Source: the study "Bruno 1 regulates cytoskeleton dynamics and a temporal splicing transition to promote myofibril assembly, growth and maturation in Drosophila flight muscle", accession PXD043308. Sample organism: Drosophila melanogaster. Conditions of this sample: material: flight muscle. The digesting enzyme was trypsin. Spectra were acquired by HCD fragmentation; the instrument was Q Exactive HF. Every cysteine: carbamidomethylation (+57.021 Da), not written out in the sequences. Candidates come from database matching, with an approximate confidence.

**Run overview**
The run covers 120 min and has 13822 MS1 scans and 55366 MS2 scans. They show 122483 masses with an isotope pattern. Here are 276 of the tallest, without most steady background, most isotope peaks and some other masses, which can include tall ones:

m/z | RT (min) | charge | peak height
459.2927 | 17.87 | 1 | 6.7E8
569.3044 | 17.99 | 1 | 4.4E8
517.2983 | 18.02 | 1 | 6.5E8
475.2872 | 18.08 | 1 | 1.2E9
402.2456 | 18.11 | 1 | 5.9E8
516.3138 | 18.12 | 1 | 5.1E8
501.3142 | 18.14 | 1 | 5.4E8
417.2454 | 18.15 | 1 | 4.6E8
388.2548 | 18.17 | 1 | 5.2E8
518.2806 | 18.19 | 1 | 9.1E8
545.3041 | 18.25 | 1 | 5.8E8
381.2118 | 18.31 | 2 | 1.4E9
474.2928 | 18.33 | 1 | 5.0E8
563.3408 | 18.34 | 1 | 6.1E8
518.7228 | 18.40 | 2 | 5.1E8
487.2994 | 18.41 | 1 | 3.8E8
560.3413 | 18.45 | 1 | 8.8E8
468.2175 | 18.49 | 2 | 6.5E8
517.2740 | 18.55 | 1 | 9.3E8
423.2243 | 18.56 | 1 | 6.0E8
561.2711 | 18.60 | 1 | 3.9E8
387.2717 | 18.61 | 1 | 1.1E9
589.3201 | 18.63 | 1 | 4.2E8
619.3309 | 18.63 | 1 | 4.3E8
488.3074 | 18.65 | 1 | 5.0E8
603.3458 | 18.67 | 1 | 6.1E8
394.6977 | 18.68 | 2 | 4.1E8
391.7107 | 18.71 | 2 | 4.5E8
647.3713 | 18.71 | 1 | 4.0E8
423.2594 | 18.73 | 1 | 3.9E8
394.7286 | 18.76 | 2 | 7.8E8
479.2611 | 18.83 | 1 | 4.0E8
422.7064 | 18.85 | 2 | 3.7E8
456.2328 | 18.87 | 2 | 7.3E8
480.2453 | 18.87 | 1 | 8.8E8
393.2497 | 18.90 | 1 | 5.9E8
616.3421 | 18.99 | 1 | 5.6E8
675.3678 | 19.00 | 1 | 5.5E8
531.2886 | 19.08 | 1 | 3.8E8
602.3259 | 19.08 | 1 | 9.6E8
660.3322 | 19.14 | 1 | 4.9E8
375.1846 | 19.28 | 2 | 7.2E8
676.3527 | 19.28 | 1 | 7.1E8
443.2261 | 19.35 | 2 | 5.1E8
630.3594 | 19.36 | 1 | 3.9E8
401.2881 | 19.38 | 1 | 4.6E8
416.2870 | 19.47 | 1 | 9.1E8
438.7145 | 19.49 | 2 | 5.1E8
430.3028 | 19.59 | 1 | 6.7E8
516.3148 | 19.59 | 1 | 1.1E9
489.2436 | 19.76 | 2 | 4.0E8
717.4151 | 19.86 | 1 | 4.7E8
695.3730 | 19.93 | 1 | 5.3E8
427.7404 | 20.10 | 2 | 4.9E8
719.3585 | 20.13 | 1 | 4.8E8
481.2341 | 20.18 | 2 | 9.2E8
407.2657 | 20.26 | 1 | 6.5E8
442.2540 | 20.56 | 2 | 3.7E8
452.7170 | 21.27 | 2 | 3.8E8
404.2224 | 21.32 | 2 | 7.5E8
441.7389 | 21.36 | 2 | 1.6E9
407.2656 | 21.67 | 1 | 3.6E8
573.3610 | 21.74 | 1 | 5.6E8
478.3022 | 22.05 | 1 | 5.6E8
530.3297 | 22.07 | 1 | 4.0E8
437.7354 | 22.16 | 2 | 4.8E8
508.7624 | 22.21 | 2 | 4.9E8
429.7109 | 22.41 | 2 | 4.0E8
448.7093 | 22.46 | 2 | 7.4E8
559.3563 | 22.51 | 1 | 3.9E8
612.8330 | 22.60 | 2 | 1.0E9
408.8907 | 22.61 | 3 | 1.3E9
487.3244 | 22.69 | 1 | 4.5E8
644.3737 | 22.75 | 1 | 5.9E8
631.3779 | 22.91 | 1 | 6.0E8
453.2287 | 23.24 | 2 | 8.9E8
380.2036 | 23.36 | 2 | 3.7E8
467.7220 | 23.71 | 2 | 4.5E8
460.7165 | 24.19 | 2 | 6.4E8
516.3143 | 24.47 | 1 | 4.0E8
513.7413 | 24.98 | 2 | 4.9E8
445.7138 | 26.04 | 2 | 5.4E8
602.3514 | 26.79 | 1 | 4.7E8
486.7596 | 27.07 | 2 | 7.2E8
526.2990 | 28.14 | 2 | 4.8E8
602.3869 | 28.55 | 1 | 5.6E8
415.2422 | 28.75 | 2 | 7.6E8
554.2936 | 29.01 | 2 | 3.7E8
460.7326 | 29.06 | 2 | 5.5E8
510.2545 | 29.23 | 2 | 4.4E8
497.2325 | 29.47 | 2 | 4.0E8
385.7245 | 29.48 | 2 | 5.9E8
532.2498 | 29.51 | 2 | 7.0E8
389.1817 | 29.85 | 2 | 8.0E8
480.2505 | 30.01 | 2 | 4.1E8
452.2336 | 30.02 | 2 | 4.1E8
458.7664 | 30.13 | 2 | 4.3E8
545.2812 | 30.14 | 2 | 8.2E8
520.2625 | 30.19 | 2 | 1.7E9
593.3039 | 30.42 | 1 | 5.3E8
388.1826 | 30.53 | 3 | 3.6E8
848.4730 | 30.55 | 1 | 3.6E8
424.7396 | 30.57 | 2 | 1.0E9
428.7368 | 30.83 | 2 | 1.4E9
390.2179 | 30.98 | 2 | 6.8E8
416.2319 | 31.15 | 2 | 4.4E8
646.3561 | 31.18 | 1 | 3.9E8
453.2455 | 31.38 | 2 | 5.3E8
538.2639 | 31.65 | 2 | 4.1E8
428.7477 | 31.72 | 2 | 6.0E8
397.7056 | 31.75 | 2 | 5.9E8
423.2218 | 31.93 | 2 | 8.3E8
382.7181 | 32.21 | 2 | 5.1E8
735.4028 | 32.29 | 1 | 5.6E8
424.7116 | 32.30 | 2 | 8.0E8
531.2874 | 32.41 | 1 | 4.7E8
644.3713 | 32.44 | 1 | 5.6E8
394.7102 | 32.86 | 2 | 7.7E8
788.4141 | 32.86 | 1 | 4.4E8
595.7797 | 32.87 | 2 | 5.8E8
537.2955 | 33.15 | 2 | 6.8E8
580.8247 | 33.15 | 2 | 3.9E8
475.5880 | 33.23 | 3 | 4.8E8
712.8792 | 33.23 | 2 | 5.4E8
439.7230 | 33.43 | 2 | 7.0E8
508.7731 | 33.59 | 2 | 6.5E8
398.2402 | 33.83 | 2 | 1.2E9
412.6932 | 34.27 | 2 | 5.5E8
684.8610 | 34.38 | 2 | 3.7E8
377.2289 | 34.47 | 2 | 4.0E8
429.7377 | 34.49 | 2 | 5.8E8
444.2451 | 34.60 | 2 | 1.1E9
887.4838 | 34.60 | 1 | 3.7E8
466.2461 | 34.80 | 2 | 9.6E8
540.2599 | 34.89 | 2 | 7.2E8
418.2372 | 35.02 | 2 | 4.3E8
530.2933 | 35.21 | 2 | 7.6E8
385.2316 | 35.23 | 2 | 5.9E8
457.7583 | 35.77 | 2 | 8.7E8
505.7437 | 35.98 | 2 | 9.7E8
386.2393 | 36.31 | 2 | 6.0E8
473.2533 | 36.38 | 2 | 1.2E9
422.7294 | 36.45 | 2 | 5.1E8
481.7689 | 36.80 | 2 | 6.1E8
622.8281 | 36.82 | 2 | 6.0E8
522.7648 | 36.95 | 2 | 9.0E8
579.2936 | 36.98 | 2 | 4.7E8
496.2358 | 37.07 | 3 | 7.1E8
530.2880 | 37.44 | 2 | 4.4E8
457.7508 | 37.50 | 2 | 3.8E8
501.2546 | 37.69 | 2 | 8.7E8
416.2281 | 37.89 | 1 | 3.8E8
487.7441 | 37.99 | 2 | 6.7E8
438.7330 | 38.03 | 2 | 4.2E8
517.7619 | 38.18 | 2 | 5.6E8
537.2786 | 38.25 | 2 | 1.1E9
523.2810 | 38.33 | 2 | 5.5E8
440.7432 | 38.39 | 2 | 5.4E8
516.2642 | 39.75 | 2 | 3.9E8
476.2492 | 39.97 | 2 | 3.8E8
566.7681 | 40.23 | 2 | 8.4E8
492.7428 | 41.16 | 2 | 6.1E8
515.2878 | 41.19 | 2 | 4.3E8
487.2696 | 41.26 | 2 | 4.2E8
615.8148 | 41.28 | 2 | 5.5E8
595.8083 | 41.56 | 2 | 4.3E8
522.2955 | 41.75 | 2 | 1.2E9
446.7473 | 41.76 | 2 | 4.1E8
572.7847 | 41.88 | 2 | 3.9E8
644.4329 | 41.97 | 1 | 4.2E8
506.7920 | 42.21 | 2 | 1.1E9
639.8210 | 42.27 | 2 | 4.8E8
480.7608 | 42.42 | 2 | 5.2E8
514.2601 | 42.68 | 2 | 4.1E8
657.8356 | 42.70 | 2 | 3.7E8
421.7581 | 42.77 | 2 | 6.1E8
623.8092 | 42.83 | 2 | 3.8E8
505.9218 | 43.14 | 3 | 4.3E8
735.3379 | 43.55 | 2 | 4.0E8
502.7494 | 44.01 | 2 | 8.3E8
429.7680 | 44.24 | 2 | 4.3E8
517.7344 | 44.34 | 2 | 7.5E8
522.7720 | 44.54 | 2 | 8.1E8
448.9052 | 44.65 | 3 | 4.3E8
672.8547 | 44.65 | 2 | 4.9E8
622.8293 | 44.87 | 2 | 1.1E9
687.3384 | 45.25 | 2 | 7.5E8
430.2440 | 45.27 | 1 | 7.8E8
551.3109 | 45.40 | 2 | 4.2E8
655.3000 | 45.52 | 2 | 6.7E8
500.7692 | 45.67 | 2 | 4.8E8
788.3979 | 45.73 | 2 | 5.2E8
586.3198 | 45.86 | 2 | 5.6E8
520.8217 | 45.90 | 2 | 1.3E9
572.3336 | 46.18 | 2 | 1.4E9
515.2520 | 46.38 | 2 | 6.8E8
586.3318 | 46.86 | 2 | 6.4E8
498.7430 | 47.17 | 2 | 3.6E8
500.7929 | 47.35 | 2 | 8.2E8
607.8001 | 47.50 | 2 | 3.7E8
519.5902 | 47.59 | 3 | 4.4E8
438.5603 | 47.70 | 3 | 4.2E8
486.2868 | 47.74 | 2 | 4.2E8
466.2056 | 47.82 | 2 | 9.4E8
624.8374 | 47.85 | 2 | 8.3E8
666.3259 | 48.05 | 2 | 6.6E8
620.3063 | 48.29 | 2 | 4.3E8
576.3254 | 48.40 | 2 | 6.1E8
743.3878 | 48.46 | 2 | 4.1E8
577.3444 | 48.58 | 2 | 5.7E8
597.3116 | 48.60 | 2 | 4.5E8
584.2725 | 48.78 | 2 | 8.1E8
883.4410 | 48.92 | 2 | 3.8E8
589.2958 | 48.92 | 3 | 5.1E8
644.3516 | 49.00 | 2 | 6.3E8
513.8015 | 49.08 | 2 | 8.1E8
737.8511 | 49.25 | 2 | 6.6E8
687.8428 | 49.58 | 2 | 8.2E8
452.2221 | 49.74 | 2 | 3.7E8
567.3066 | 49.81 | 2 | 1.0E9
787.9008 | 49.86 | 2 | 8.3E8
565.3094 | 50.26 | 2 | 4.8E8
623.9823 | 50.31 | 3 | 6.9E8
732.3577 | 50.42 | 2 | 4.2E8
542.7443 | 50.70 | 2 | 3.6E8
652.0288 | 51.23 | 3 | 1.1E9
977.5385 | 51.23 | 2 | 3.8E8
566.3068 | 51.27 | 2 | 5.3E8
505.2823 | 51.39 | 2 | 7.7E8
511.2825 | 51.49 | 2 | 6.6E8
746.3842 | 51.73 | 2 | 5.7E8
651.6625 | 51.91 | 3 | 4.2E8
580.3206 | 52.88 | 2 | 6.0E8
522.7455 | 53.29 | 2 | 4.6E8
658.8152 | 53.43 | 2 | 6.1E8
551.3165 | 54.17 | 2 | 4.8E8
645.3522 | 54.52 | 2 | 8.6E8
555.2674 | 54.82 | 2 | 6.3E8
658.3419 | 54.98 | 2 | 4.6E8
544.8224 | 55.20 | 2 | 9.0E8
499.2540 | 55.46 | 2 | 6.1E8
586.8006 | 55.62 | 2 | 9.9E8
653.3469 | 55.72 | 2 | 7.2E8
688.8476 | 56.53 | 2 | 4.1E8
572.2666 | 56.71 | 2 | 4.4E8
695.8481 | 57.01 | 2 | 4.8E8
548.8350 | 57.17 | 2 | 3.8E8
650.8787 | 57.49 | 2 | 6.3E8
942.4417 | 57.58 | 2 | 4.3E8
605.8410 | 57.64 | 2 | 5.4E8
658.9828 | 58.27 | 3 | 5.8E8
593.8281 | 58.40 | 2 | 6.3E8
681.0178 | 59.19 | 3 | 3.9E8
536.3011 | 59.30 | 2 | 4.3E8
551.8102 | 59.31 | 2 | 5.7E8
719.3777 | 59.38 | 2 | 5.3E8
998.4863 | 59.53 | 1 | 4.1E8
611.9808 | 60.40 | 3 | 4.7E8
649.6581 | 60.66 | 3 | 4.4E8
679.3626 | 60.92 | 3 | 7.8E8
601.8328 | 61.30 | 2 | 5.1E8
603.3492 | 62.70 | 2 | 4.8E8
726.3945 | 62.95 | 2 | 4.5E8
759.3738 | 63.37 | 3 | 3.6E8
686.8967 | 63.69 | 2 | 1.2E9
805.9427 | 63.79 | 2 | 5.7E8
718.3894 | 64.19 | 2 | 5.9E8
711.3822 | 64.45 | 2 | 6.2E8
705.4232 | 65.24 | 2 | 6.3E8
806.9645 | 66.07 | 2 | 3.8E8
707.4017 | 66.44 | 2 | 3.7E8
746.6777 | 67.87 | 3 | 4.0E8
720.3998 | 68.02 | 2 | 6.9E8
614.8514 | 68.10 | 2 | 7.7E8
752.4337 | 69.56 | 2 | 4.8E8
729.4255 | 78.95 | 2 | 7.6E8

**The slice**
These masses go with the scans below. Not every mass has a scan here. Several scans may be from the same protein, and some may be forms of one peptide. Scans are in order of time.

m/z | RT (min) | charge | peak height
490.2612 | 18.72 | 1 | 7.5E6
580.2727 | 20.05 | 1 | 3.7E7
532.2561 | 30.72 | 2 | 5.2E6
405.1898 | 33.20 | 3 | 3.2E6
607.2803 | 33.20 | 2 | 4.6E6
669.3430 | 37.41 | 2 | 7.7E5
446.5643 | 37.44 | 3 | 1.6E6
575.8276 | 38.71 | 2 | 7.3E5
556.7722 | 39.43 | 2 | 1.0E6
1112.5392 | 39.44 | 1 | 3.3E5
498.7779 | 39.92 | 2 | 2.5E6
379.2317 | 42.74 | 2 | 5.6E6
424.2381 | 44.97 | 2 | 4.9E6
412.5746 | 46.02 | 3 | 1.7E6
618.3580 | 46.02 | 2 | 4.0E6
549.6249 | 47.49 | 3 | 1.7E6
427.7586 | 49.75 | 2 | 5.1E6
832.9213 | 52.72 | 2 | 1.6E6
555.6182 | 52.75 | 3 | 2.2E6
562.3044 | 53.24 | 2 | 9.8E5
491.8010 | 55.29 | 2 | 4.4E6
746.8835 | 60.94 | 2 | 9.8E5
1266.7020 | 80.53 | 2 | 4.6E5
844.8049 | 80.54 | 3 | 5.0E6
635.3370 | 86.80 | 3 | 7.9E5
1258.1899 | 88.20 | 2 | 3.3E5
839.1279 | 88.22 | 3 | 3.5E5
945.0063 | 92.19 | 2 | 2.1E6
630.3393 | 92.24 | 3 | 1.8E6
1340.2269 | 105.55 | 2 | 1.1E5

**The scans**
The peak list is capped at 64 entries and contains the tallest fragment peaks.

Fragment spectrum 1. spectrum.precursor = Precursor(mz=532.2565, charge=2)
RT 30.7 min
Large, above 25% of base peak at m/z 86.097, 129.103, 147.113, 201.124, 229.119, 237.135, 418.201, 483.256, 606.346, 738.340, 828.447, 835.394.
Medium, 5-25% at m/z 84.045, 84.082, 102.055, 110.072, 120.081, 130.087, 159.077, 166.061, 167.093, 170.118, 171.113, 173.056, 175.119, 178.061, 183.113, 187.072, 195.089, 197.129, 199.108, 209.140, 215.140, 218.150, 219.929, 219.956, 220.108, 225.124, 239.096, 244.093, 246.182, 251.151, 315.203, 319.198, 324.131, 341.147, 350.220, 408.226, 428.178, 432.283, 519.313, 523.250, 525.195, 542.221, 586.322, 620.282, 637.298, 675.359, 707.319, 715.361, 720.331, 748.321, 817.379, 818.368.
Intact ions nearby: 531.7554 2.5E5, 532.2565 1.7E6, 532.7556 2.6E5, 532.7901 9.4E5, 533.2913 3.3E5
Putative peptide: VEPTNDNFK (confidence 0.99)
Protein: Terribly reduced optic lobes, isoform BD (trol, A0ACD4DAU3)
Labelled peaks:
- 201.124: a2
- 418.201: y7++
- 835.394: y7
- 738.340: y6
- 229.119: b2
- 147.113: y1
- 129.103: y1-H2O
- 637.298: y5
- 130.087: y1-NH3
- 84.082: immonium K-NH3
- 102.055: immonium E
- 408.226: y3
- 84.045: immonium E-H2O
- 428.178: PTND internal
- 120.081: immonium F
- 523.250: y4
- 720.331: y6-H2O
- 817.379: y7-H2O
- 818.368: y7-NH3
- 542.221: PTNDN internal
Apparently also in the isolation window: VHIEPNEVK (2+, m/z 532.79): b2 237.135, y2 246.182, b3 350.220, y5 586.322, y6 715.361, y7 828.447

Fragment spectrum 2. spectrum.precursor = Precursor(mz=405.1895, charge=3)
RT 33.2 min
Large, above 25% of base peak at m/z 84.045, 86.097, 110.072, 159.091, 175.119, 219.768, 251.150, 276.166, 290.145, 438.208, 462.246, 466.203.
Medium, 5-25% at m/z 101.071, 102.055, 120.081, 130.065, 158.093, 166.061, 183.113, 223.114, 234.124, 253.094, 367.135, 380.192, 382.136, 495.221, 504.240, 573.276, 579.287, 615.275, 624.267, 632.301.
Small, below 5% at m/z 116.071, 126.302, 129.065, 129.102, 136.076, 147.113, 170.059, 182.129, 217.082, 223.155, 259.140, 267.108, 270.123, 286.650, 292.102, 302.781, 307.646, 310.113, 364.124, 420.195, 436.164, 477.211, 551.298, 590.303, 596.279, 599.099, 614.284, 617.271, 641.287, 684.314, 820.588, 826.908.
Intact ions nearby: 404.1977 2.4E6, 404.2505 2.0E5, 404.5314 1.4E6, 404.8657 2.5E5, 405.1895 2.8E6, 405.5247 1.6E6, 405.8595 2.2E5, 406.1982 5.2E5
Putative peptide: LHEDEQWTR (confidence 0.90)
Protein: Terribly reduced optic lobes, isoform BD (trol, A0ACD4DAU3)
Labelled peaks:
- 86.097: immonium L/I
- 84.045: immonium E-H2O
- 175.119: y1
- 276.166: y2
- 110.072: immonium H
- 462.246: y3
- 251.150: b2
- 159.091: immonium W
- 101.071: immonium Q
- 573.276: y4-NH3
- 495.221: b4
- 158.093: y1-NH3
- 380.192: b3
- 102.055: immonium E
- 624.267: b5
- 382.136: HED internal
- 223.114: y3-NH3++
- 223.155: a2
- 259.140: y2-NH3
- 286.650: y4-H2O++
- 267.108: HE internal
- 364.124: HED-H2O internal
- 590.303: y4
- 477.211: b4-H2O

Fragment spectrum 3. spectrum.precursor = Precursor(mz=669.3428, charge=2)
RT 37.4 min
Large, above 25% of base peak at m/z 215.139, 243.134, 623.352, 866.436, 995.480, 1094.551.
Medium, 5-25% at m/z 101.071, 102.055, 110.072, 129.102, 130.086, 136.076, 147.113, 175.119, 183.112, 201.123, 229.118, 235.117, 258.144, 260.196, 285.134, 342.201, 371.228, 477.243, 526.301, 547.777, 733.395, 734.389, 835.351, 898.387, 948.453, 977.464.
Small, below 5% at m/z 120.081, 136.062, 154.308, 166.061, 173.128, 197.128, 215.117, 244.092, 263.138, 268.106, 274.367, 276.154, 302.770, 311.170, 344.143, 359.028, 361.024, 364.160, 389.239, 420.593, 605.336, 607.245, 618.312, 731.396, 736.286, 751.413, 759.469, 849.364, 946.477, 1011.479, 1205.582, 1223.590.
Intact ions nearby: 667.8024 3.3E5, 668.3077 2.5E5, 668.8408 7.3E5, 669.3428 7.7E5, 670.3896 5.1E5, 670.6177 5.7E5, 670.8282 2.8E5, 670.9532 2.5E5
Putative peptide: LEVEDQPHELK with an M+1 precursor (confidence 0.99)
Protein: Terribly reduced optic lobes, isoform BD (trol, A0ACD4DAU3)
Labelled peaks:
- 243.134: b2
- 215.139: a2
- 623.352: y5
- 1094.551: y9
- 995.480: y8
- 866.436: y7
- 201.123: EV-CO internal
- 147.113: y1
- 129.102: y1-H2O
- 130.086: y1-NH3
- 734.389: y6-NH3
- 229.118: EV internal
- 110.072: immonium H
- 101.071: immonium Q
- 547.777: y9++
- 260.196: y2
- 371.228: y3-H2O
- 235.117: PH internal
- 977.464: y8-H2O
- 102.055: immonium E
- 526.301: y4
- 477.243: PHEL internal
- 342.201: b3
- 733.395: y6-H2O
- 389.239: y3
- 751.413: y6
- 364.160: PHE internal
- 605.336: y5-H2O
- 1223.590: y10
- 244.092: DQ internal
- 1205.582: y10-H2O
- 344.143: VED internal

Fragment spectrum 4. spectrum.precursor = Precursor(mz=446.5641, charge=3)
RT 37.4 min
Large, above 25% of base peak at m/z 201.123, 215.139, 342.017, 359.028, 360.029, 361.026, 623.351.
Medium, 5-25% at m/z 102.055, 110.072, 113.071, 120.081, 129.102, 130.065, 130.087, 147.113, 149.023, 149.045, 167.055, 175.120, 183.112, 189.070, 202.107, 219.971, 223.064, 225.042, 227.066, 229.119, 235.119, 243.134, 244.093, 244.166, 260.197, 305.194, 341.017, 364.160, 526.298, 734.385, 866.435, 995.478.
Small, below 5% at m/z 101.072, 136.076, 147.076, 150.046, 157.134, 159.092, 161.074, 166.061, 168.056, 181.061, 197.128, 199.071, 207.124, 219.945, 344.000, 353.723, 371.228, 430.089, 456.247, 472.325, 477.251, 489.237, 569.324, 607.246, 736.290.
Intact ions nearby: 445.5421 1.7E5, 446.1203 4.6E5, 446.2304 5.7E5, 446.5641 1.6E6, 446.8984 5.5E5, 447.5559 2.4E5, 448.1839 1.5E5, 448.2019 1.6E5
Putative peptide: LEVEDQPHELK with an M+1 precursor (confidence 0.99)
Protein: Terribly reduced optic lobes, isoform BD (trol, A0ACD4DAU3)
Labelled peaks:
- 215.139: a2
- 623.351: y5
- 147.113: y1
- 129.102: y1-H2O
- 243.134: b2
- 110.072: immonium H
- 102.055: immonium E
- 866.435: y7
- 130.087: y1-NH3
- 260.197: y2
- 995.478: y8
- 526.298: y4
- 734.385: y6-NH3
- 364.160: PHE internal
- 101.072: immonium Q
- 371.228: y3-H2O
- 489.237: y8-H2O++

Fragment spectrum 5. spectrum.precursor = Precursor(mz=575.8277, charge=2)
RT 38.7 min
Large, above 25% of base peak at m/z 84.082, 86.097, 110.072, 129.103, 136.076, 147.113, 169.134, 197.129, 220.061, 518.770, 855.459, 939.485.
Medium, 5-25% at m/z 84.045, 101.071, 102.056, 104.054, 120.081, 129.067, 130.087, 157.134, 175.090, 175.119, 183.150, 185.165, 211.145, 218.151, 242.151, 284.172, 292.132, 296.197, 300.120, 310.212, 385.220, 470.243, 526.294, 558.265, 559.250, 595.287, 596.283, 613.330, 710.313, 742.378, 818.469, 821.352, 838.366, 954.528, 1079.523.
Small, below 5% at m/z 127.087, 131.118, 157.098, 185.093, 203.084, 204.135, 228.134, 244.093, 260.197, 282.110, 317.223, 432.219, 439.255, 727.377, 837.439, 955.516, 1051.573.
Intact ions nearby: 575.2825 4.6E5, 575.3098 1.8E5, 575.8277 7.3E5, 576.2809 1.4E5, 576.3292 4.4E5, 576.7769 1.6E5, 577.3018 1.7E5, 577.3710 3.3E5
Putative peptide: VPVIEVETHK (confidence 0.99)
Protein: Dynein heavy chain, cytoplasmic (Dhc64C, P37276)
Labelled peaks:
- 86.097: immonium L/I
- 197.129: b2
- 169.134: a2
- 855.459: y7
- 147.113: y1
- 84.082: immonium K-NH3
- 129.103: y1-H2O
- 110.072: immonium H
- 742.378: y6
- 526.294: y9++
- 130.087: y1-NH3
- 954.528: y8
- 84.045: immonium E-H2O
- 613.330: y5
- 296.197: b3
- 385.220: y3
- 284.172: y2
- 102.056: immonium E
- 310.212: PVI internal
- 1051.573: y9
- 439.255: PVIE internal

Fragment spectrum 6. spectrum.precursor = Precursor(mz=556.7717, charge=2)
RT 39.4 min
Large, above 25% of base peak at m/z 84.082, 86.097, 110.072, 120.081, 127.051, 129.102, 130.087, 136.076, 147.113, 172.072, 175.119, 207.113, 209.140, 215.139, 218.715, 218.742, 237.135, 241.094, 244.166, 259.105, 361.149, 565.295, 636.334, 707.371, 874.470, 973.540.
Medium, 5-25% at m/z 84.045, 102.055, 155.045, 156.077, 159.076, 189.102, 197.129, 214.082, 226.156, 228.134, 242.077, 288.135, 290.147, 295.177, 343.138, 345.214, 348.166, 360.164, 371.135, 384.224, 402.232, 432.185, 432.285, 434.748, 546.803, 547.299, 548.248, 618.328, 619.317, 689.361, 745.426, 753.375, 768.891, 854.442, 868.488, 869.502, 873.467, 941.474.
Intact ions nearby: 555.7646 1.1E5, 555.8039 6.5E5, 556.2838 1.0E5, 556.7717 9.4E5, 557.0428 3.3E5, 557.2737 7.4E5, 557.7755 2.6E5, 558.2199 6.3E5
Putative peptide: GNSFAAYGTPK (confidence 0.99)
Protein: Terribly reduced optic lobes, isoform BD (trol, A0ACD4DAU3)
Labelled peaks:
- 244.166: y2
- 707.371: y7
- 147.113: y1
- 172.072: b2
- 636.334: y6
- 129.102: y1-H2O
- 120.081: immonium F
- 130.087: y1-NH3
- 241.094: b3-H2O
- 84.082: immonium K-NH3
- 565.295: y5
- 136.076: immonium Y
- 259.105: b3
- 155.045: b2-NH3
- 941.474: y9
- 384.224: y4-H2O
- 854.442: y8
- 689.361: y7-H2O
- 226.156: y2-H2O
- 618.328: y6-H2O
- 548.248: b6
- 345.214: y3
- 402.232: y4
- 242.077: b3-NH3
- 159.076: GT internal

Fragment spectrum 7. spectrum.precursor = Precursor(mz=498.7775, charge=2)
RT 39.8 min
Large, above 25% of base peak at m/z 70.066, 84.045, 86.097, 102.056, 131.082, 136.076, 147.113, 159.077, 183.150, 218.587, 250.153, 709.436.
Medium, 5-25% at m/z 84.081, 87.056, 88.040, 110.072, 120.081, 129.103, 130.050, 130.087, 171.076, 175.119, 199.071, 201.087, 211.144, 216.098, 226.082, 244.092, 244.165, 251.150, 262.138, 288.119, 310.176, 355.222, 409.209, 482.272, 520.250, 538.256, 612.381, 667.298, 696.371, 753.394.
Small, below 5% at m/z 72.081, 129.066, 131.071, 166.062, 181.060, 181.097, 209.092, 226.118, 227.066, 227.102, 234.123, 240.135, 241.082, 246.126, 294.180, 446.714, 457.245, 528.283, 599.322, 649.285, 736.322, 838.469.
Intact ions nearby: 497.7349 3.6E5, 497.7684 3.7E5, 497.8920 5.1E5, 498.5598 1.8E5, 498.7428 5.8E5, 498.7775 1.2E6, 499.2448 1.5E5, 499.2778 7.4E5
Putative peptide: SAEPLPLNR (confidence 0.99)
Protein: Terribly reduced optic lobes, isoform BD (trol, A0ACD4DAU3)
Labelled peaks:
- 709.436: y6
- 159.077: b2
- 102.056: immonium E
- 131.082: a2
- 86.097: immonium L/I
- 70.066: immonium P
- 84.045: immonium E-H2O
- 250.153: y4++
- 87.056: immonium N
- 175.119: y1
- 482.272: y4-NH3
- 612.381: y5
- 288.119: b3
- 355.222: y6++
Apparently also in the isolation window: NEGPAAFYK (2+, m/z 498.74): y1 147.113, b2 244.092, y2 310.176, y3 457.245, y4 528.283, y5 599.322, y6 696.371, y7 753.394

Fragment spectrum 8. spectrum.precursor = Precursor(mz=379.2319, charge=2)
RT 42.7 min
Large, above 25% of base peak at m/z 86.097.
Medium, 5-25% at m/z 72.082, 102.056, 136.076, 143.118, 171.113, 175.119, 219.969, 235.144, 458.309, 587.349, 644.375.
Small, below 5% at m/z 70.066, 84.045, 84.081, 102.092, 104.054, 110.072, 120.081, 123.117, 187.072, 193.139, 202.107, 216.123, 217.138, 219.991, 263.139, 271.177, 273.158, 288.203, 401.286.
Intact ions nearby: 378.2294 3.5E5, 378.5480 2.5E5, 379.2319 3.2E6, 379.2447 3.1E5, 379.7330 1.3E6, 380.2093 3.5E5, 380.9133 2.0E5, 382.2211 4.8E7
Putative peptide: LGEGILR (confidence 0.99)
Protein: Terribly reduced optic lobes, isoform BD (trol, A0ACD4DAU3)
Labelled peaks:
- 86.097: immonium L/I
- 458.309: y4
- 171.113: b2
- 644.375: y6
- 175.119: y1
- 143.118: a2
- 587.349: y5
- 102.056: immonium E
- 288.203: y2
- 187.072: GE internal
- 271.177: y2-NH3
- 84.045: immonium E-H2O
- 401.286: y3

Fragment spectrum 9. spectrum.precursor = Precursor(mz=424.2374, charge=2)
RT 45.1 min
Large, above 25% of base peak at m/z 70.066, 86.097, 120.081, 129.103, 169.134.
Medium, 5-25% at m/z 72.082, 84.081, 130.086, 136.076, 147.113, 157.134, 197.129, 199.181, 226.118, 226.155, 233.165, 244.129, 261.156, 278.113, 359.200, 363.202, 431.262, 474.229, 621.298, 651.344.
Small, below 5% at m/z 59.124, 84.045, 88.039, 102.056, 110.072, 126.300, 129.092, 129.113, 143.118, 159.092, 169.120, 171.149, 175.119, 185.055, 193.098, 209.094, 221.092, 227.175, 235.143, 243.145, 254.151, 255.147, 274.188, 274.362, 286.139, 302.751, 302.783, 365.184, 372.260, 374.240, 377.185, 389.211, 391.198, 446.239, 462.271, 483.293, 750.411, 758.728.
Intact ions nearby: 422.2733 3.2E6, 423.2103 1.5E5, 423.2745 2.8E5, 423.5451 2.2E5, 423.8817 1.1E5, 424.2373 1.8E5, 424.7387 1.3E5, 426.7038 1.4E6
Putative peptide: not identified

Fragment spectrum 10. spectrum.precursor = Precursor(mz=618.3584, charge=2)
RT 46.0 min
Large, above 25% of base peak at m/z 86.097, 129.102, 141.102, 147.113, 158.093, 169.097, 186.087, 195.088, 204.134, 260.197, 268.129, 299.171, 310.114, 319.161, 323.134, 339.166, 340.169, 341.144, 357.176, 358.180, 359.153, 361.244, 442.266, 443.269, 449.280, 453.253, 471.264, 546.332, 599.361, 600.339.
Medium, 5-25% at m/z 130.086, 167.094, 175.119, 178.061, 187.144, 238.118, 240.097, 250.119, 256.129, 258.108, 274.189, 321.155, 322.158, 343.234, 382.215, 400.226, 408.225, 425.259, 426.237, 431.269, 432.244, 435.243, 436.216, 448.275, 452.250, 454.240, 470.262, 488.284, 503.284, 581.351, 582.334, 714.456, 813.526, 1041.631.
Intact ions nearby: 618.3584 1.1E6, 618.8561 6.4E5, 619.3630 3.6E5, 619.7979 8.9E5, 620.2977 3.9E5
Putative peptide: GHDIVLIGNGLK (confidence 0.99)
Protein: Terribly reduced optic lobes, isoform BD (trol, A0ACD4DAU3)
Labelled peaks:
- 147.113: y1
- 260.197: y2
- 129.102: y1-H2O
- 86.097: immonium L/I
- 195.088: b2
- 310.114: b3
- 130.086: y1-NH3
- 488.284: y5
- 714.456: y7
- 1041.631: y10
- 167.094: a2
- 813.526: y8

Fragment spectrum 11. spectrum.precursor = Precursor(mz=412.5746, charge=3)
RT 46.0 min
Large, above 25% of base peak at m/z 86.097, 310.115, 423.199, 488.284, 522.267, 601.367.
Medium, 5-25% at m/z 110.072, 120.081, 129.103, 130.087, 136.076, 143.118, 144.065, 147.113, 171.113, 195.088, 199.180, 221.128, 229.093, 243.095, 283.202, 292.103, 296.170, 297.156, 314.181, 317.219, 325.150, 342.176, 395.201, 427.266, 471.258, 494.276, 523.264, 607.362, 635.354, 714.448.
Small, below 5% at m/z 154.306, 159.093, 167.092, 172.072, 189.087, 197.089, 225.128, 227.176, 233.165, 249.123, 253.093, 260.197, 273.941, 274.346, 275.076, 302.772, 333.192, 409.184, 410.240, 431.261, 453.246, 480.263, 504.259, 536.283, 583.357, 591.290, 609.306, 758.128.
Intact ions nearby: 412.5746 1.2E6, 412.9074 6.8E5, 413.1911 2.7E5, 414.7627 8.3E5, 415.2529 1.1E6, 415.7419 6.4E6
Same neutral mass as scan 10, at another charge and at about the same time. Shared peaks include scan 10's b2, b3, y1, y2, y5 and y7.
Putative peptide: GHDIVLIGNGLK (confidence 0.99)
Protein: Terribly reduced optic lobes, isoform BD (trol, A0ACD4DAU3)
Labelled peaks:
- 86.097: immonium L/I
- 488.284: y5
- 310.115: b3
- 423.199: b4
- 522.267: b5
- 601.367: y6
- 147.113: y1
- 635.354: b6
- 229.093: GNG internal
- 195.088: b2
- 143.118: IG-CO internal
- 130.087: y1-NH3
- 317.219: y3
- 129.103: y1-H2O
- 494.276: a5
- 395.201: a4
- 342.176: IGNG internal
- 199.180: LI-CO internal
- 714.448: y7
- 171.113: IG internal
- 471.258: y5-NH3
- 292.103: b3-H2O
- 110.072: immonium H
- 253.093: HD internal
- 260.197: y2
- 431.261: y4
- 172.072: GN internal
- 167.092: a2
- 227.176: LI internal
- 504.259: b5-H2O

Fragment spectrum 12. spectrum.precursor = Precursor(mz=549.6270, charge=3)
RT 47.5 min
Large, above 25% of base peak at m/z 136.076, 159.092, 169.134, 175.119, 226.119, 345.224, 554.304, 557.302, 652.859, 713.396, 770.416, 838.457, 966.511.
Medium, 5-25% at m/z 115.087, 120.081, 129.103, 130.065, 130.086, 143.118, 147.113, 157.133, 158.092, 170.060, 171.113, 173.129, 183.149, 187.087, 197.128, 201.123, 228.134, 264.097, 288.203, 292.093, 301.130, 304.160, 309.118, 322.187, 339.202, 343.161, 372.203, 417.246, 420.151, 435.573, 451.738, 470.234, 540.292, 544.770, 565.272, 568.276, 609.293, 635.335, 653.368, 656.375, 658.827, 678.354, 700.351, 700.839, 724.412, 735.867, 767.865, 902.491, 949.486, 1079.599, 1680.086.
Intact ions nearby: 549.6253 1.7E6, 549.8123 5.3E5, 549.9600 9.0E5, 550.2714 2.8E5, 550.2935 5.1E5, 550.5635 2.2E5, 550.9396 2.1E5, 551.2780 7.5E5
Putative peptide: LGGDPQIQNAVHEIR (confidence 0.99)
Protein: Dynein heavy chain, cytoplasmic (Dhc64C, P37276)
Labelled peaks:
- 175.119: y1
- 966.511: y8
- 652.859: y11++
- 554.304: y4
- 838.457: y7
- 1079.599: y9
- 653.368: y5
- 288.203: y2
- 171.113: b2
- 724.412: y6
- 568.276: b6
- 343.161: b4
- 417.246: y3
- 143.118: a2
- 339.202: PQI internal
- 158.092: y1-NH3
- 228.134: b3
- 949.486: y8-NH3

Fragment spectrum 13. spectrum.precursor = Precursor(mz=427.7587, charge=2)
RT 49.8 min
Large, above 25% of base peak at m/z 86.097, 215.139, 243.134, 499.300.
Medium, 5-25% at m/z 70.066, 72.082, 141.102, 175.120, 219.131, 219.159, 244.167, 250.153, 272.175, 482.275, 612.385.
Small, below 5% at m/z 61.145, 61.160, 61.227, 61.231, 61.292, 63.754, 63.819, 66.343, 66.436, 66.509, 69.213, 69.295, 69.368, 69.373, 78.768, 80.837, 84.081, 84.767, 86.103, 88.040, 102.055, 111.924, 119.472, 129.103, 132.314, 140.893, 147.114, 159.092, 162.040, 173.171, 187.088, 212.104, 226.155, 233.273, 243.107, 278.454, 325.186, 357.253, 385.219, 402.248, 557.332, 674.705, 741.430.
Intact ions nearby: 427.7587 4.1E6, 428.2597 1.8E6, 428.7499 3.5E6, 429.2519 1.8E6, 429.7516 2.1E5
Putative peptide: LEIPNIR (confidence 0.95)
Protein: Terribly reduced optic lobes, isoform BD (trol, A0ACD4DAU3)
Labelled peaks:
- 86.097: immonium L/I
- 243.134: b2
- 499.300: y4
- 215.139: a2
- 612.385: y5
- 70.066: immonium P
- 250.153: y4++
- 482.275: y4-NH3
- 175.120: y1
- 102.055: immonium E
- 212.104: PN internal
- 741.430: y6
- 325.186: IPN internal
- 402.248: y3
- 385.219: y3-NH3

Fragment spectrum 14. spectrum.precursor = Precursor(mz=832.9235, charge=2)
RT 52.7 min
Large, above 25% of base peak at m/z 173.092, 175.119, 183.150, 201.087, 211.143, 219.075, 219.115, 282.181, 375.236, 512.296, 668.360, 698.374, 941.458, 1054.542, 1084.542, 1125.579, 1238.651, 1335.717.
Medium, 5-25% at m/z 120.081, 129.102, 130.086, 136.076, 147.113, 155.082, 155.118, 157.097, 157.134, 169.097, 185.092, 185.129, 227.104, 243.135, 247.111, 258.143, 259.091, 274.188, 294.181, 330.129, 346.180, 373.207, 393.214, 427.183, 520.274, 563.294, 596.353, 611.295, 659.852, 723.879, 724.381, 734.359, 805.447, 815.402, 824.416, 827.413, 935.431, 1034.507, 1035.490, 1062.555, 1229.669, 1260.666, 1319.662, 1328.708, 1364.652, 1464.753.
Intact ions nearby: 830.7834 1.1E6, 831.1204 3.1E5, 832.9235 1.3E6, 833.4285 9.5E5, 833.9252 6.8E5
Putative peptide: AEEPLALNEWHTVR (confidence 0.99)
Protein: Terribly reduced optic lobes, isoform BD (trol, A0ACD4DAU3)
Labelled peaks:
- 1125.579: y9
- 1335.717: y11
- 201.087: b2
- 1054.542: y8
- 941.458: y7
- 668.360: y11++
- 173.092: a2
- 698.374: y5
- 183.150: PL-CO internal
- 282.181: PLA internal
- 375.236: y3
- 211.143: PL internal
- 512.296: y4
- 175.119: y1
- 1238.651: y10
- 827.413: y6
- 659.852: y11-NH3++
- 157.134: LA-CO internal
- 563.294: y9++
- 427.183: b4
- 724.381: b7
- 330.129: b3
- 611.295: b6
- 1464.753: y12
- 185.129: LA internal
- 723.879: y12-H2O++
- 274.188: y2
- 227.104: EP internal
- 259.091: EE internal
- 824.416: prec-NH3++

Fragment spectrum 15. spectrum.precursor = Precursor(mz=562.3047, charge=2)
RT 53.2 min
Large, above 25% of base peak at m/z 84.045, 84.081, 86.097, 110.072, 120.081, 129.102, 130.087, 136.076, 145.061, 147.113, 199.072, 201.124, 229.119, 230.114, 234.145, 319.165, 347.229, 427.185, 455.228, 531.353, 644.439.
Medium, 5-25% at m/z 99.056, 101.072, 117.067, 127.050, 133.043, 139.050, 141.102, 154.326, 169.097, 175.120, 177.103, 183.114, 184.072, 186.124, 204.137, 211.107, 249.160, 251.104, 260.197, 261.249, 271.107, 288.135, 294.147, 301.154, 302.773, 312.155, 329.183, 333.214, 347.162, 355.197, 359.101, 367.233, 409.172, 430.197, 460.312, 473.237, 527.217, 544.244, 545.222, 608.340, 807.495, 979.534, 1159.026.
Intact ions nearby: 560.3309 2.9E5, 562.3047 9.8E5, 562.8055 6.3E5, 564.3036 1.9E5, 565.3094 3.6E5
Putative peptide: GSGDYIALSLK (confidence 0.99)
Protein: Terribly reduced optic lobes, isoform BD (trol, A0ACD4DAU3)
Labelled peaks:
- 136.076: immonium Y
- 86.097: immonium L/I
- 531.353: y5
- 147.113: y1
- 129.102: y1-H2O
- 644.439: y6
- 84.081: immonium K-NH3
- 347.229: y3
- 130.087: y1-NH3
- 145.061: b2
- 117.067: a2
- 807.495: y7
- 979.534: y9
- 260.197: y2
- 184.072: b3-H2O
- 127.050: b2-H2O
- 460.312: y4

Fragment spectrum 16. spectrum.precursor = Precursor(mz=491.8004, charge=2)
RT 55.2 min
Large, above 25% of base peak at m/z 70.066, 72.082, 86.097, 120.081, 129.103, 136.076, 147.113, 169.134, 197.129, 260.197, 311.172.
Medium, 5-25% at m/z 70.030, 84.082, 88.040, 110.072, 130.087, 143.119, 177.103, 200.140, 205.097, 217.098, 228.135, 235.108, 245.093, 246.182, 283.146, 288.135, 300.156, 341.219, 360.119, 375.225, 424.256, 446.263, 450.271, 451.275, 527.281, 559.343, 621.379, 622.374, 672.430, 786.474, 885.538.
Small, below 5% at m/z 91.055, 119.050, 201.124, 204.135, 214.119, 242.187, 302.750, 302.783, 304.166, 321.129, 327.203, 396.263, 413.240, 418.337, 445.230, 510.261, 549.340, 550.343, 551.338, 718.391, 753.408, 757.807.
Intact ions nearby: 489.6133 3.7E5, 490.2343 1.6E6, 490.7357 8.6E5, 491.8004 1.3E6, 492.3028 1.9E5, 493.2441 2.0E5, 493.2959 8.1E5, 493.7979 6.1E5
Putative peptide: PVNLLADIK (confidence 0.99)
Protein: Terribly reduced optic lobes, isoform BD (trol, A0ACD4DAU3)
Labelled peaks:
- 70.066: immonium P
- 169.134: a2
- 147.113: y1
- 260.197: y2
- 86.097: immonium L/I
- 129.103: y1-H2O
- 197.129: b2
- 72.082: immonium V
- 311.172: b3
- 786.474: y7
- 130.087: y1-NH3
- 84.082: immonium K-NH3
- 228.135: NL internal
- 424.256: b4
- 341.219: NLL internal
- 559.343: y5
- 446.263: y4
- 885.538: y8
- 88.040: immonium D
- 300.156: LAD internal
- 375.225: y3
- 672.430: y6
- 200.140: NL-CO internal
- 242.187: y2-H2O
- 214.119: VN internal
- 396.263: a4
- 327.203: VNL internal
- 413.240: LLAD internal

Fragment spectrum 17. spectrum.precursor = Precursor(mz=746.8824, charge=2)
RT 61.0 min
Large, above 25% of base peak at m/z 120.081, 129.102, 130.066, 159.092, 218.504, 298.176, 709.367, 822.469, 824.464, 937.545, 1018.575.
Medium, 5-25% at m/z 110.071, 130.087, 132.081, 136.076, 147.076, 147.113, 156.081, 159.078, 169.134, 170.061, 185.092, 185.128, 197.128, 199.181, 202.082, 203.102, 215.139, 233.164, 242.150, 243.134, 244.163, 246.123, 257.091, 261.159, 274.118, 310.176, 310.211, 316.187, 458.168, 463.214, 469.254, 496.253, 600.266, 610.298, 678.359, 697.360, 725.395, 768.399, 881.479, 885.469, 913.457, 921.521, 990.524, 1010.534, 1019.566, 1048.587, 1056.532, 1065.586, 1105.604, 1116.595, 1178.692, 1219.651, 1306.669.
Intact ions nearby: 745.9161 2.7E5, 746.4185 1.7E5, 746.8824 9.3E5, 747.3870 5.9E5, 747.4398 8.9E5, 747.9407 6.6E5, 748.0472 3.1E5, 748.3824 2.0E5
Putative peptide: WSNSPVIVNWYK (confidence 0.99)
Protein: Terribly reduced optic lobes, isoform BD (trol, A0ACD4DAU3)
Labelled peaks:
- 159.092: immonium W
- 1018.575: y8
- 129.102: y1-H2O
- 709.367: y5
- 147.113: y1
- 610.298: y4
- 274.118: b2
- 130.087: y1-NH3
- 1105.604: y9
- 1219.651: y10
- 136.076: immonium Y
- 496.253: y3
- 921.521: y7
- 310.176: y2
- 310.211: PVI internal
- 458.168: b4-NH3
- 1306.669: y11
- 246.123: a2
Apparently also in the isolation window: TTLLQIVDNHVIK (2+, m/z 747.44): b2 203.102, b3 316.187, y6 725.395, y7 824.464, y8 937.545, y10 1178.692

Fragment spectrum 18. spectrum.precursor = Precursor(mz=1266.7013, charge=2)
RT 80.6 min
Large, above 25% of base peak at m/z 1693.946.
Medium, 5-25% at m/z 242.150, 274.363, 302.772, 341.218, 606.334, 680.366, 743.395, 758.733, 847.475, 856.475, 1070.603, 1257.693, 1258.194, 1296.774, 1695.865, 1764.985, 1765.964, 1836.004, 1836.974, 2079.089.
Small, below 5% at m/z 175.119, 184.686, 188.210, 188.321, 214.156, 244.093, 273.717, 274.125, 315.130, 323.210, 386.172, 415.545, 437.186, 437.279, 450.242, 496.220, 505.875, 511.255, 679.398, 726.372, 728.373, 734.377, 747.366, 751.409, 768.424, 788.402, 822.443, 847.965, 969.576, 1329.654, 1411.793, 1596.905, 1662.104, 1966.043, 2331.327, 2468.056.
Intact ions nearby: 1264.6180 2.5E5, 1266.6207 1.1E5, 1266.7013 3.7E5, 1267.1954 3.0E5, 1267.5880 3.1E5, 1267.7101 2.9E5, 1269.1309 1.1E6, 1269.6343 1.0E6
Putative peptide: QIVINEAAPGQDLLTLLHGVQFR (confidence 0.99)
Protein: Terribly reduced optic lobes, isoform BD (trol, A0ACD4DAU3)
Labelled peaks:
- 1693.946: y15
- 743.395: y6
- 1764.985: y16
- 1836.004: y17
- 606.334: y5
- 847.475: y15++
- 1296.774: y11
- 856.475: y7
- 242.150: b2
- 341.218: b3
- 1258.194: prec-NH3++
- 2079.089: y19
- 680.366: b6-NH3
- 1070.603: y9
- 1257.693: prec-H2O++
- 726.372: y6-NH3
- 175.119: y1
- 1966.043: b19-H2O
- 244.093: NE internal
- 315.130: NEA internal
- 1411.793: y12
- 1596.905: y14
- 768.424: b7
- 969.576: y8
- 437.279: b4-NH3
- 751.409: b7-NH3
- 323.210: b3-H2O
- 450.242: y3
- 214.156: a2
- 822.443: b8-NH3

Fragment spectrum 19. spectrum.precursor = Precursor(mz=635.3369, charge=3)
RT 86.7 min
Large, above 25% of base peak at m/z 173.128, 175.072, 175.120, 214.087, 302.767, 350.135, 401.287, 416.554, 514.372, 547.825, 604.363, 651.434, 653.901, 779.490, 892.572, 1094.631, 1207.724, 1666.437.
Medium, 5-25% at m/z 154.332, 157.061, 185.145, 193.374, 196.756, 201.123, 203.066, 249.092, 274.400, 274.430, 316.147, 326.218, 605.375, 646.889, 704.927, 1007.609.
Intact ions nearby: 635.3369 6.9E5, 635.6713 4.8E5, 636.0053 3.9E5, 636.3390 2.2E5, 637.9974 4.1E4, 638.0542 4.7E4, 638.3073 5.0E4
Putative peptide: SDFM(ox)TVLSDLQHILIR (confidence 0.99)
Protein: Terribly reduced optic lobes, isoform BD (trol, A0ACD4DAU3)
Labelled peaks:
- 651.434: y5
- 1094.631: y9
- 604.363: y10++
- 1207.724: y10
- 547.825: y9++
- 779.490: y6
- 514.372: y4
- 401.287: y3
- 173.128: TV-CO internal
- 350.135: b3
- 175.120: y1
- 653.901: y11++
- 175.072: a2
- 892.572: y7
- 1007.609: y8
- 203.066: b2
- 201.123: TV internal
- 249.092: M(ox)T internal
- 326.218: y5++

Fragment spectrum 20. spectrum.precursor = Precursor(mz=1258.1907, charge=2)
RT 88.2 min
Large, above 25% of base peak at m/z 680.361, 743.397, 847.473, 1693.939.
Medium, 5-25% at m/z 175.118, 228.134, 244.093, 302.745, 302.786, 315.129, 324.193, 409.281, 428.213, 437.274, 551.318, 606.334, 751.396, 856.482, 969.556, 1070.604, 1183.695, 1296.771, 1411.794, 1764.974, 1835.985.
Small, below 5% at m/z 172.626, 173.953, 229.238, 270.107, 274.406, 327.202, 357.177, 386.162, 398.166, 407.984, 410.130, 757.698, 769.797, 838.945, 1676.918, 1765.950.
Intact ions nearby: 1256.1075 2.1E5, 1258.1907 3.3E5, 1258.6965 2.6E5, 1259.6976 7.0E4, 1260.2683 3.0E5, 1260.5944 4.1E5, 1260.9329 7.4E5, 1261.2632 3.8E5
Compared with scan 18, the neutral mass is about 17.02 Da lighter. The peaks in common include that scan's y8, y9, y11, y12, y15, y15++, y16 and y17. Moved by the same mass: that scan's b3 to 324.193, b7 to 751.396.
Putative peptide: (pyro)-QIVINEAAPGQDLLTLLHGVQFR (confidence 0.99)
Protein: Terribly reduced optic lobes, isoform BD (trol, A0ACD4DAU3)
Labelled peaks:
- 1693.939: y15
- 680.361: b6
- 847.473: y15++
- 743.397: y6
- 606.334: y5
- 856.482: y7
- 315.129: NEA internal
- 1296.771: y11
- 1764.974: y16
- 437.274: b4
- 244.093: NE internal
- 1070.604: y9
- 1835.985: y17
- 1183.695: y10
- 551.318: b5
- 969.556: y8
- 1411.794: y12
- 751.396: b7
- 324.193: b3
- 428.213: INEA internal
- 228.134: IN internal
- 175.118: y1
- 409.281: a4
- 1676.918: y15-NH3
- 327.202: VIN internal
- 357.177: INE internal
- 398.166: PGQD internal

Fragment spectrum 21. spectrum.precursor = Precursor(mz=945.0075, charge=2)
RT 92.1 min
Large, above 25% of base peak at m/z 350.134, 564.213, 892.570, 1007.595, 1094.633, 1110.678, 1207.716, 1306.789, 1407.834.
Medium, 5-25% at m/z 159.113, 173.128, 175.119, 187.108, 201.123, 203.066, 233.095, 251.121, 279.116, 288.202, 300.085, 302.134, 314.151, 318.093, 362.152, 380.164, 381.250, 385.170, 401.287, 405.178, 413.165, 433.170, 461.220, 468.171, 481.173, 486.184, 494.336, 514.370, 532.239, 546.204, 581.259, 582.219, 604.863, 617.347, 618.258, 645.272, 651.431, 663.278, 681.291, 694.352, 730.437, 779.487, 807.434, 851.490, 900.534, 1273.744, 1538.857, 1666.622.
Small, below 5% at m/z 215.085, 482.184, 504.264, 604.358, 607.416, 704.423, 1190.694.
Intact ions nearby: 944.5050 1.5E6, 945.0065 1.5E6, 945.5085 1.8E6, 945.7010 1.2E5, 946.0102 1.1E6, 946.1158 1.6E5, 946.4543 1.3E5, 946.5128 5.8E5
Putative peptide: SDFMTVLSDLQHILIR with an M+1 precursor (confidence 0.99)
Protein: Terribly reduced optic lobes, isoform BD (trol, A0ACD4DAU3)
Labelled peaks:
- 1207.716: y10
- 1094.633: y9
- 350.134: b3
- 892.570: y7
- 1407.834: y12
- 1306.789: y11
- 564.213: b5-H2O
- 1007.595: y8
- 401.287: y3
- 651.431: y5
- 175.119: y1
- 663.278: b6-H2O
- 514.370: y4
- 779.487: y6
- 582.219: b5
- 362.152: FMT-H2O internal
- 201.123: TV internal
- 203.066: b2
- 481.173: b4
- 681.291: b6
- 173.128: TV-CO internal
- 288.202: y2
- 279.116: FM internal
- 233.095: MT internal
- 251.121: FM-CO internal
- 604.863: y10++ isotope
- 1538.857: y13
- 380.164: FMT internal
- 215.085: MT-H2O internal
- 1190.694: y10-NH3
- 604.358: y10++
- 704.423: y12++

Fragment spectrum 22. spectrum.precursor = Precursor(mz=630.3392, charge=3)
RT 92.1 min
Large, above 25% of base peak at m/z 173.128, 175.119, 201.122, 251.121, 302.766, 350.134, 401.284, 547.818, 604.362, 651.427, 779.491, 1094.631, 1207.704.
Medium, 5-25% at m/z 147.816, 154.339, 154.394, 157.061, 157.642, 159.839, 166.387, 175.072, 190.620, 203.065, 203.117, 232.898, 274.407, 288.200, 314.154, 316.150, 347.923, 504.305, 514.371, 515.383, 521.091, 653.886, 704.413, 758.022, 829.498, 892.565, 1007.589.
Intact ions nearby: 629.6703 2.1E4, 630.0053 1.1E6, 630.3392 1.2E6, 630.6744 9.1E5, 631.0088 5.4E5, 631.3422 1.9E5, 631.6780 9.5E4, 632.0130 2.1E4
Putative peptide: SDFMTVLSDLQHILIR with an M+1 precursor (confidence 0.99)
Protein: Terribly reduced optic lobes, isoform BD (trol, A0ACD4DAU3)
Labelled peaks:
- 1094.631: y9
- 651.427: y5
- 604.362: y10++
- 173.128: TV-CO internal
- 1207.704: y10
- 779.491: y6
- 350.134: b3
- 201.122: TV internal
- 547.818: y9++
- 175.119: y1
- 401.284: y3
- 892.565: y7
- 1007.589: y8
- 203.065: b2
- 514.371: y4
- 653.886: y11++
- 704.413: y12++
- 175.072: a2
- 316.150: LSD internal
- 288.200: y2
- 504.305: y8++

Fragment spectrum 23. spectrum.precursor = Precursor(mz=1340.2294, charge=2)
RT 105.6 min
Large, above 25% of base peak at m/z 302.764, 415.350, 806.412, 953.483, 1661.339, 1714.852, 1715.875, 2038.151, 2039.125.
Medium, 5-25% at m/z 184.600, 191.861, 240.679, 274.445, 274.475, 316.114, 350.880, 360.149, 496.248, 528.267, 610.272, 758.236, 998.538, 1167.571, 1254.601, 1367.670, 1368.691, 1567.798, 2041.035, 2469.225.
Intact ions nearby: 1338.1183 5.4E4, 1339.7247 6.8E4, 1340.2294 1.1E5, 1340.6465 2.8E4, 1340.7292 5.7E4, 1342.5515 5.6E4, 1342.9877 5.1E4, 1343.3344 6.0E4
Putative peptide: LVAEDIPLLFSLLSDVFPNVGYTR with an M+1 precursor (confidence 0.90)
Protein: Dynein heavy chain, cytoplasmic (Dhc64C, P37276)
Labelled peaks:
- 806.412: y7
- 953.483: y8
- 1714.852: y15
- 528.267: b5
- 496.248: y4
- 1567.798: y14
- 1254.601: y11
- 1367.670: y12
- 1167.571: y10
- 316.114: AED internal

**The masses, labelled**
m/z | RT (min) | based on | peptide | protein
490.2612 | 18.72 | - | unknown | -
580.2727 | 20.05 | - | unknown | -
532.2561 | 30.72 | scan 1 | VEPTNDNFK | trol
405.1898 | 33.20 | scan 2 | LHEDEQWTR | trol
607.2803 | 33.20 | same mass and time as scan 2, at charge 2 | LHEDEQWTR | trol
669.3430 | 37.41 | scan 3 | LEVEDQPHELK with an M+1 precursor | trol
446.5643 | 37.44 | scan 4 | LEVEDQPHELK with an M+1 precursor | trol
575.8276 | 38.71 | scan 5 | VPVIEVETHK | Dhc64C
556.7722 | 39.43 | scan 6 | GNSFAAYGTPK | trol
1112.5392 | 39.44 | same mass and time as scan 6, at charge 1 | GNSFAAYGTPK | trol
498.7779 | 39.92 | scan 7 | SAEPLPLNR | trol
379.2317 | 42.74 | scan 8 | LGEGILR | trol
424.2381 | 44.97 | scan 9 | unknown | -
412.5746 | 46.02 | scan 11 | GHDIVLIGNGLK | trol
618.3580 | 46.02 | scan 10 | GHDIVLIGNGLK | trol
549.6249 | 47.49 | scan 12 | LGGDPQIQNAVHEIR | Dhc64C
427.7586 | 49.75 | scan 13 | LEIPNIR | trol
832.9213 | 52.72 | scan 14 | AEEPLALNEWHTVR | trol
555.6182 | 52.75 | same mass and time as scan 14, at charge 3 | AEEPLALNEWHTVR | trol
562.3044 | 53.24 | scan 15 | GSGDYIALSLK | trol
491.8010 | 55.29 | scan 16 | PVNLLADIK | trol
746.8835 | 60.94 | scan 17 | WSNSPVIVNWYK | trol
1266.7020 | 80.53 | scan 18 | QIVINEAAPGQDLLTLLHGVQFR | trol
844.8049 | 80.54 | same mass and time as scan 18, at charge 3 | QIVINEAAPGQDLLTLLHGVQFR | trol
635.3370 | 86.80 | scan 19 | SDFM(ox)TVLSDLQHILIR | trol
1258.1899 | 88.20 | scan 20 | (pyro)-QIVINEAAPGQDLLTLLHGVQFR | trol
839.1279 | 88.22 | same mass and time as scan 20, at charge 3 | (pyro)-QIVINEAAPGQDLLTLLHGVQFR | trol
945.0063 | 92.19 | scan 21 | SDFMTVLSDLQHILIR with an M+1 precursor | trol
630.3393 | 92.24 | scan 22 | SDFMTVLSDLQHILIR with an M+1 precursor | trol
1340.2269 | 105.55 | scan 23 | LVAEDIPLLFSLLSDVFPNVGYTR with an M+1 precursor | Dhc64C

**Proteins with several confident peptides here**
- Scans 1, 2, 3, 4, 6, 7, 8, 10, 11, 13, 14, 15, 16, 17, 18, 19, 20, 21 and 22: 14 peptides of Terribly reduced optic lobes, isoform BD (trol, A0ACD4DAU3). These scans cover residues 284-292, 1390-1396, 1713-1735, 2499-2510, 2529-2537, 2549-2564, 2710-2721, 3691-3701, 3831-3841, 3860-3873, 4047-4057, 4117-4125, 4135-4141 and 4200-4208 of its 4489 residues.
- Scans 5, 12 and 23: 3 peptides of Dynein heavy chain, cytoplasmic (Dhc64C, P37276). These scans cover residues 943-957, 2135-2158 and 2537-2546 of its 4639 residues.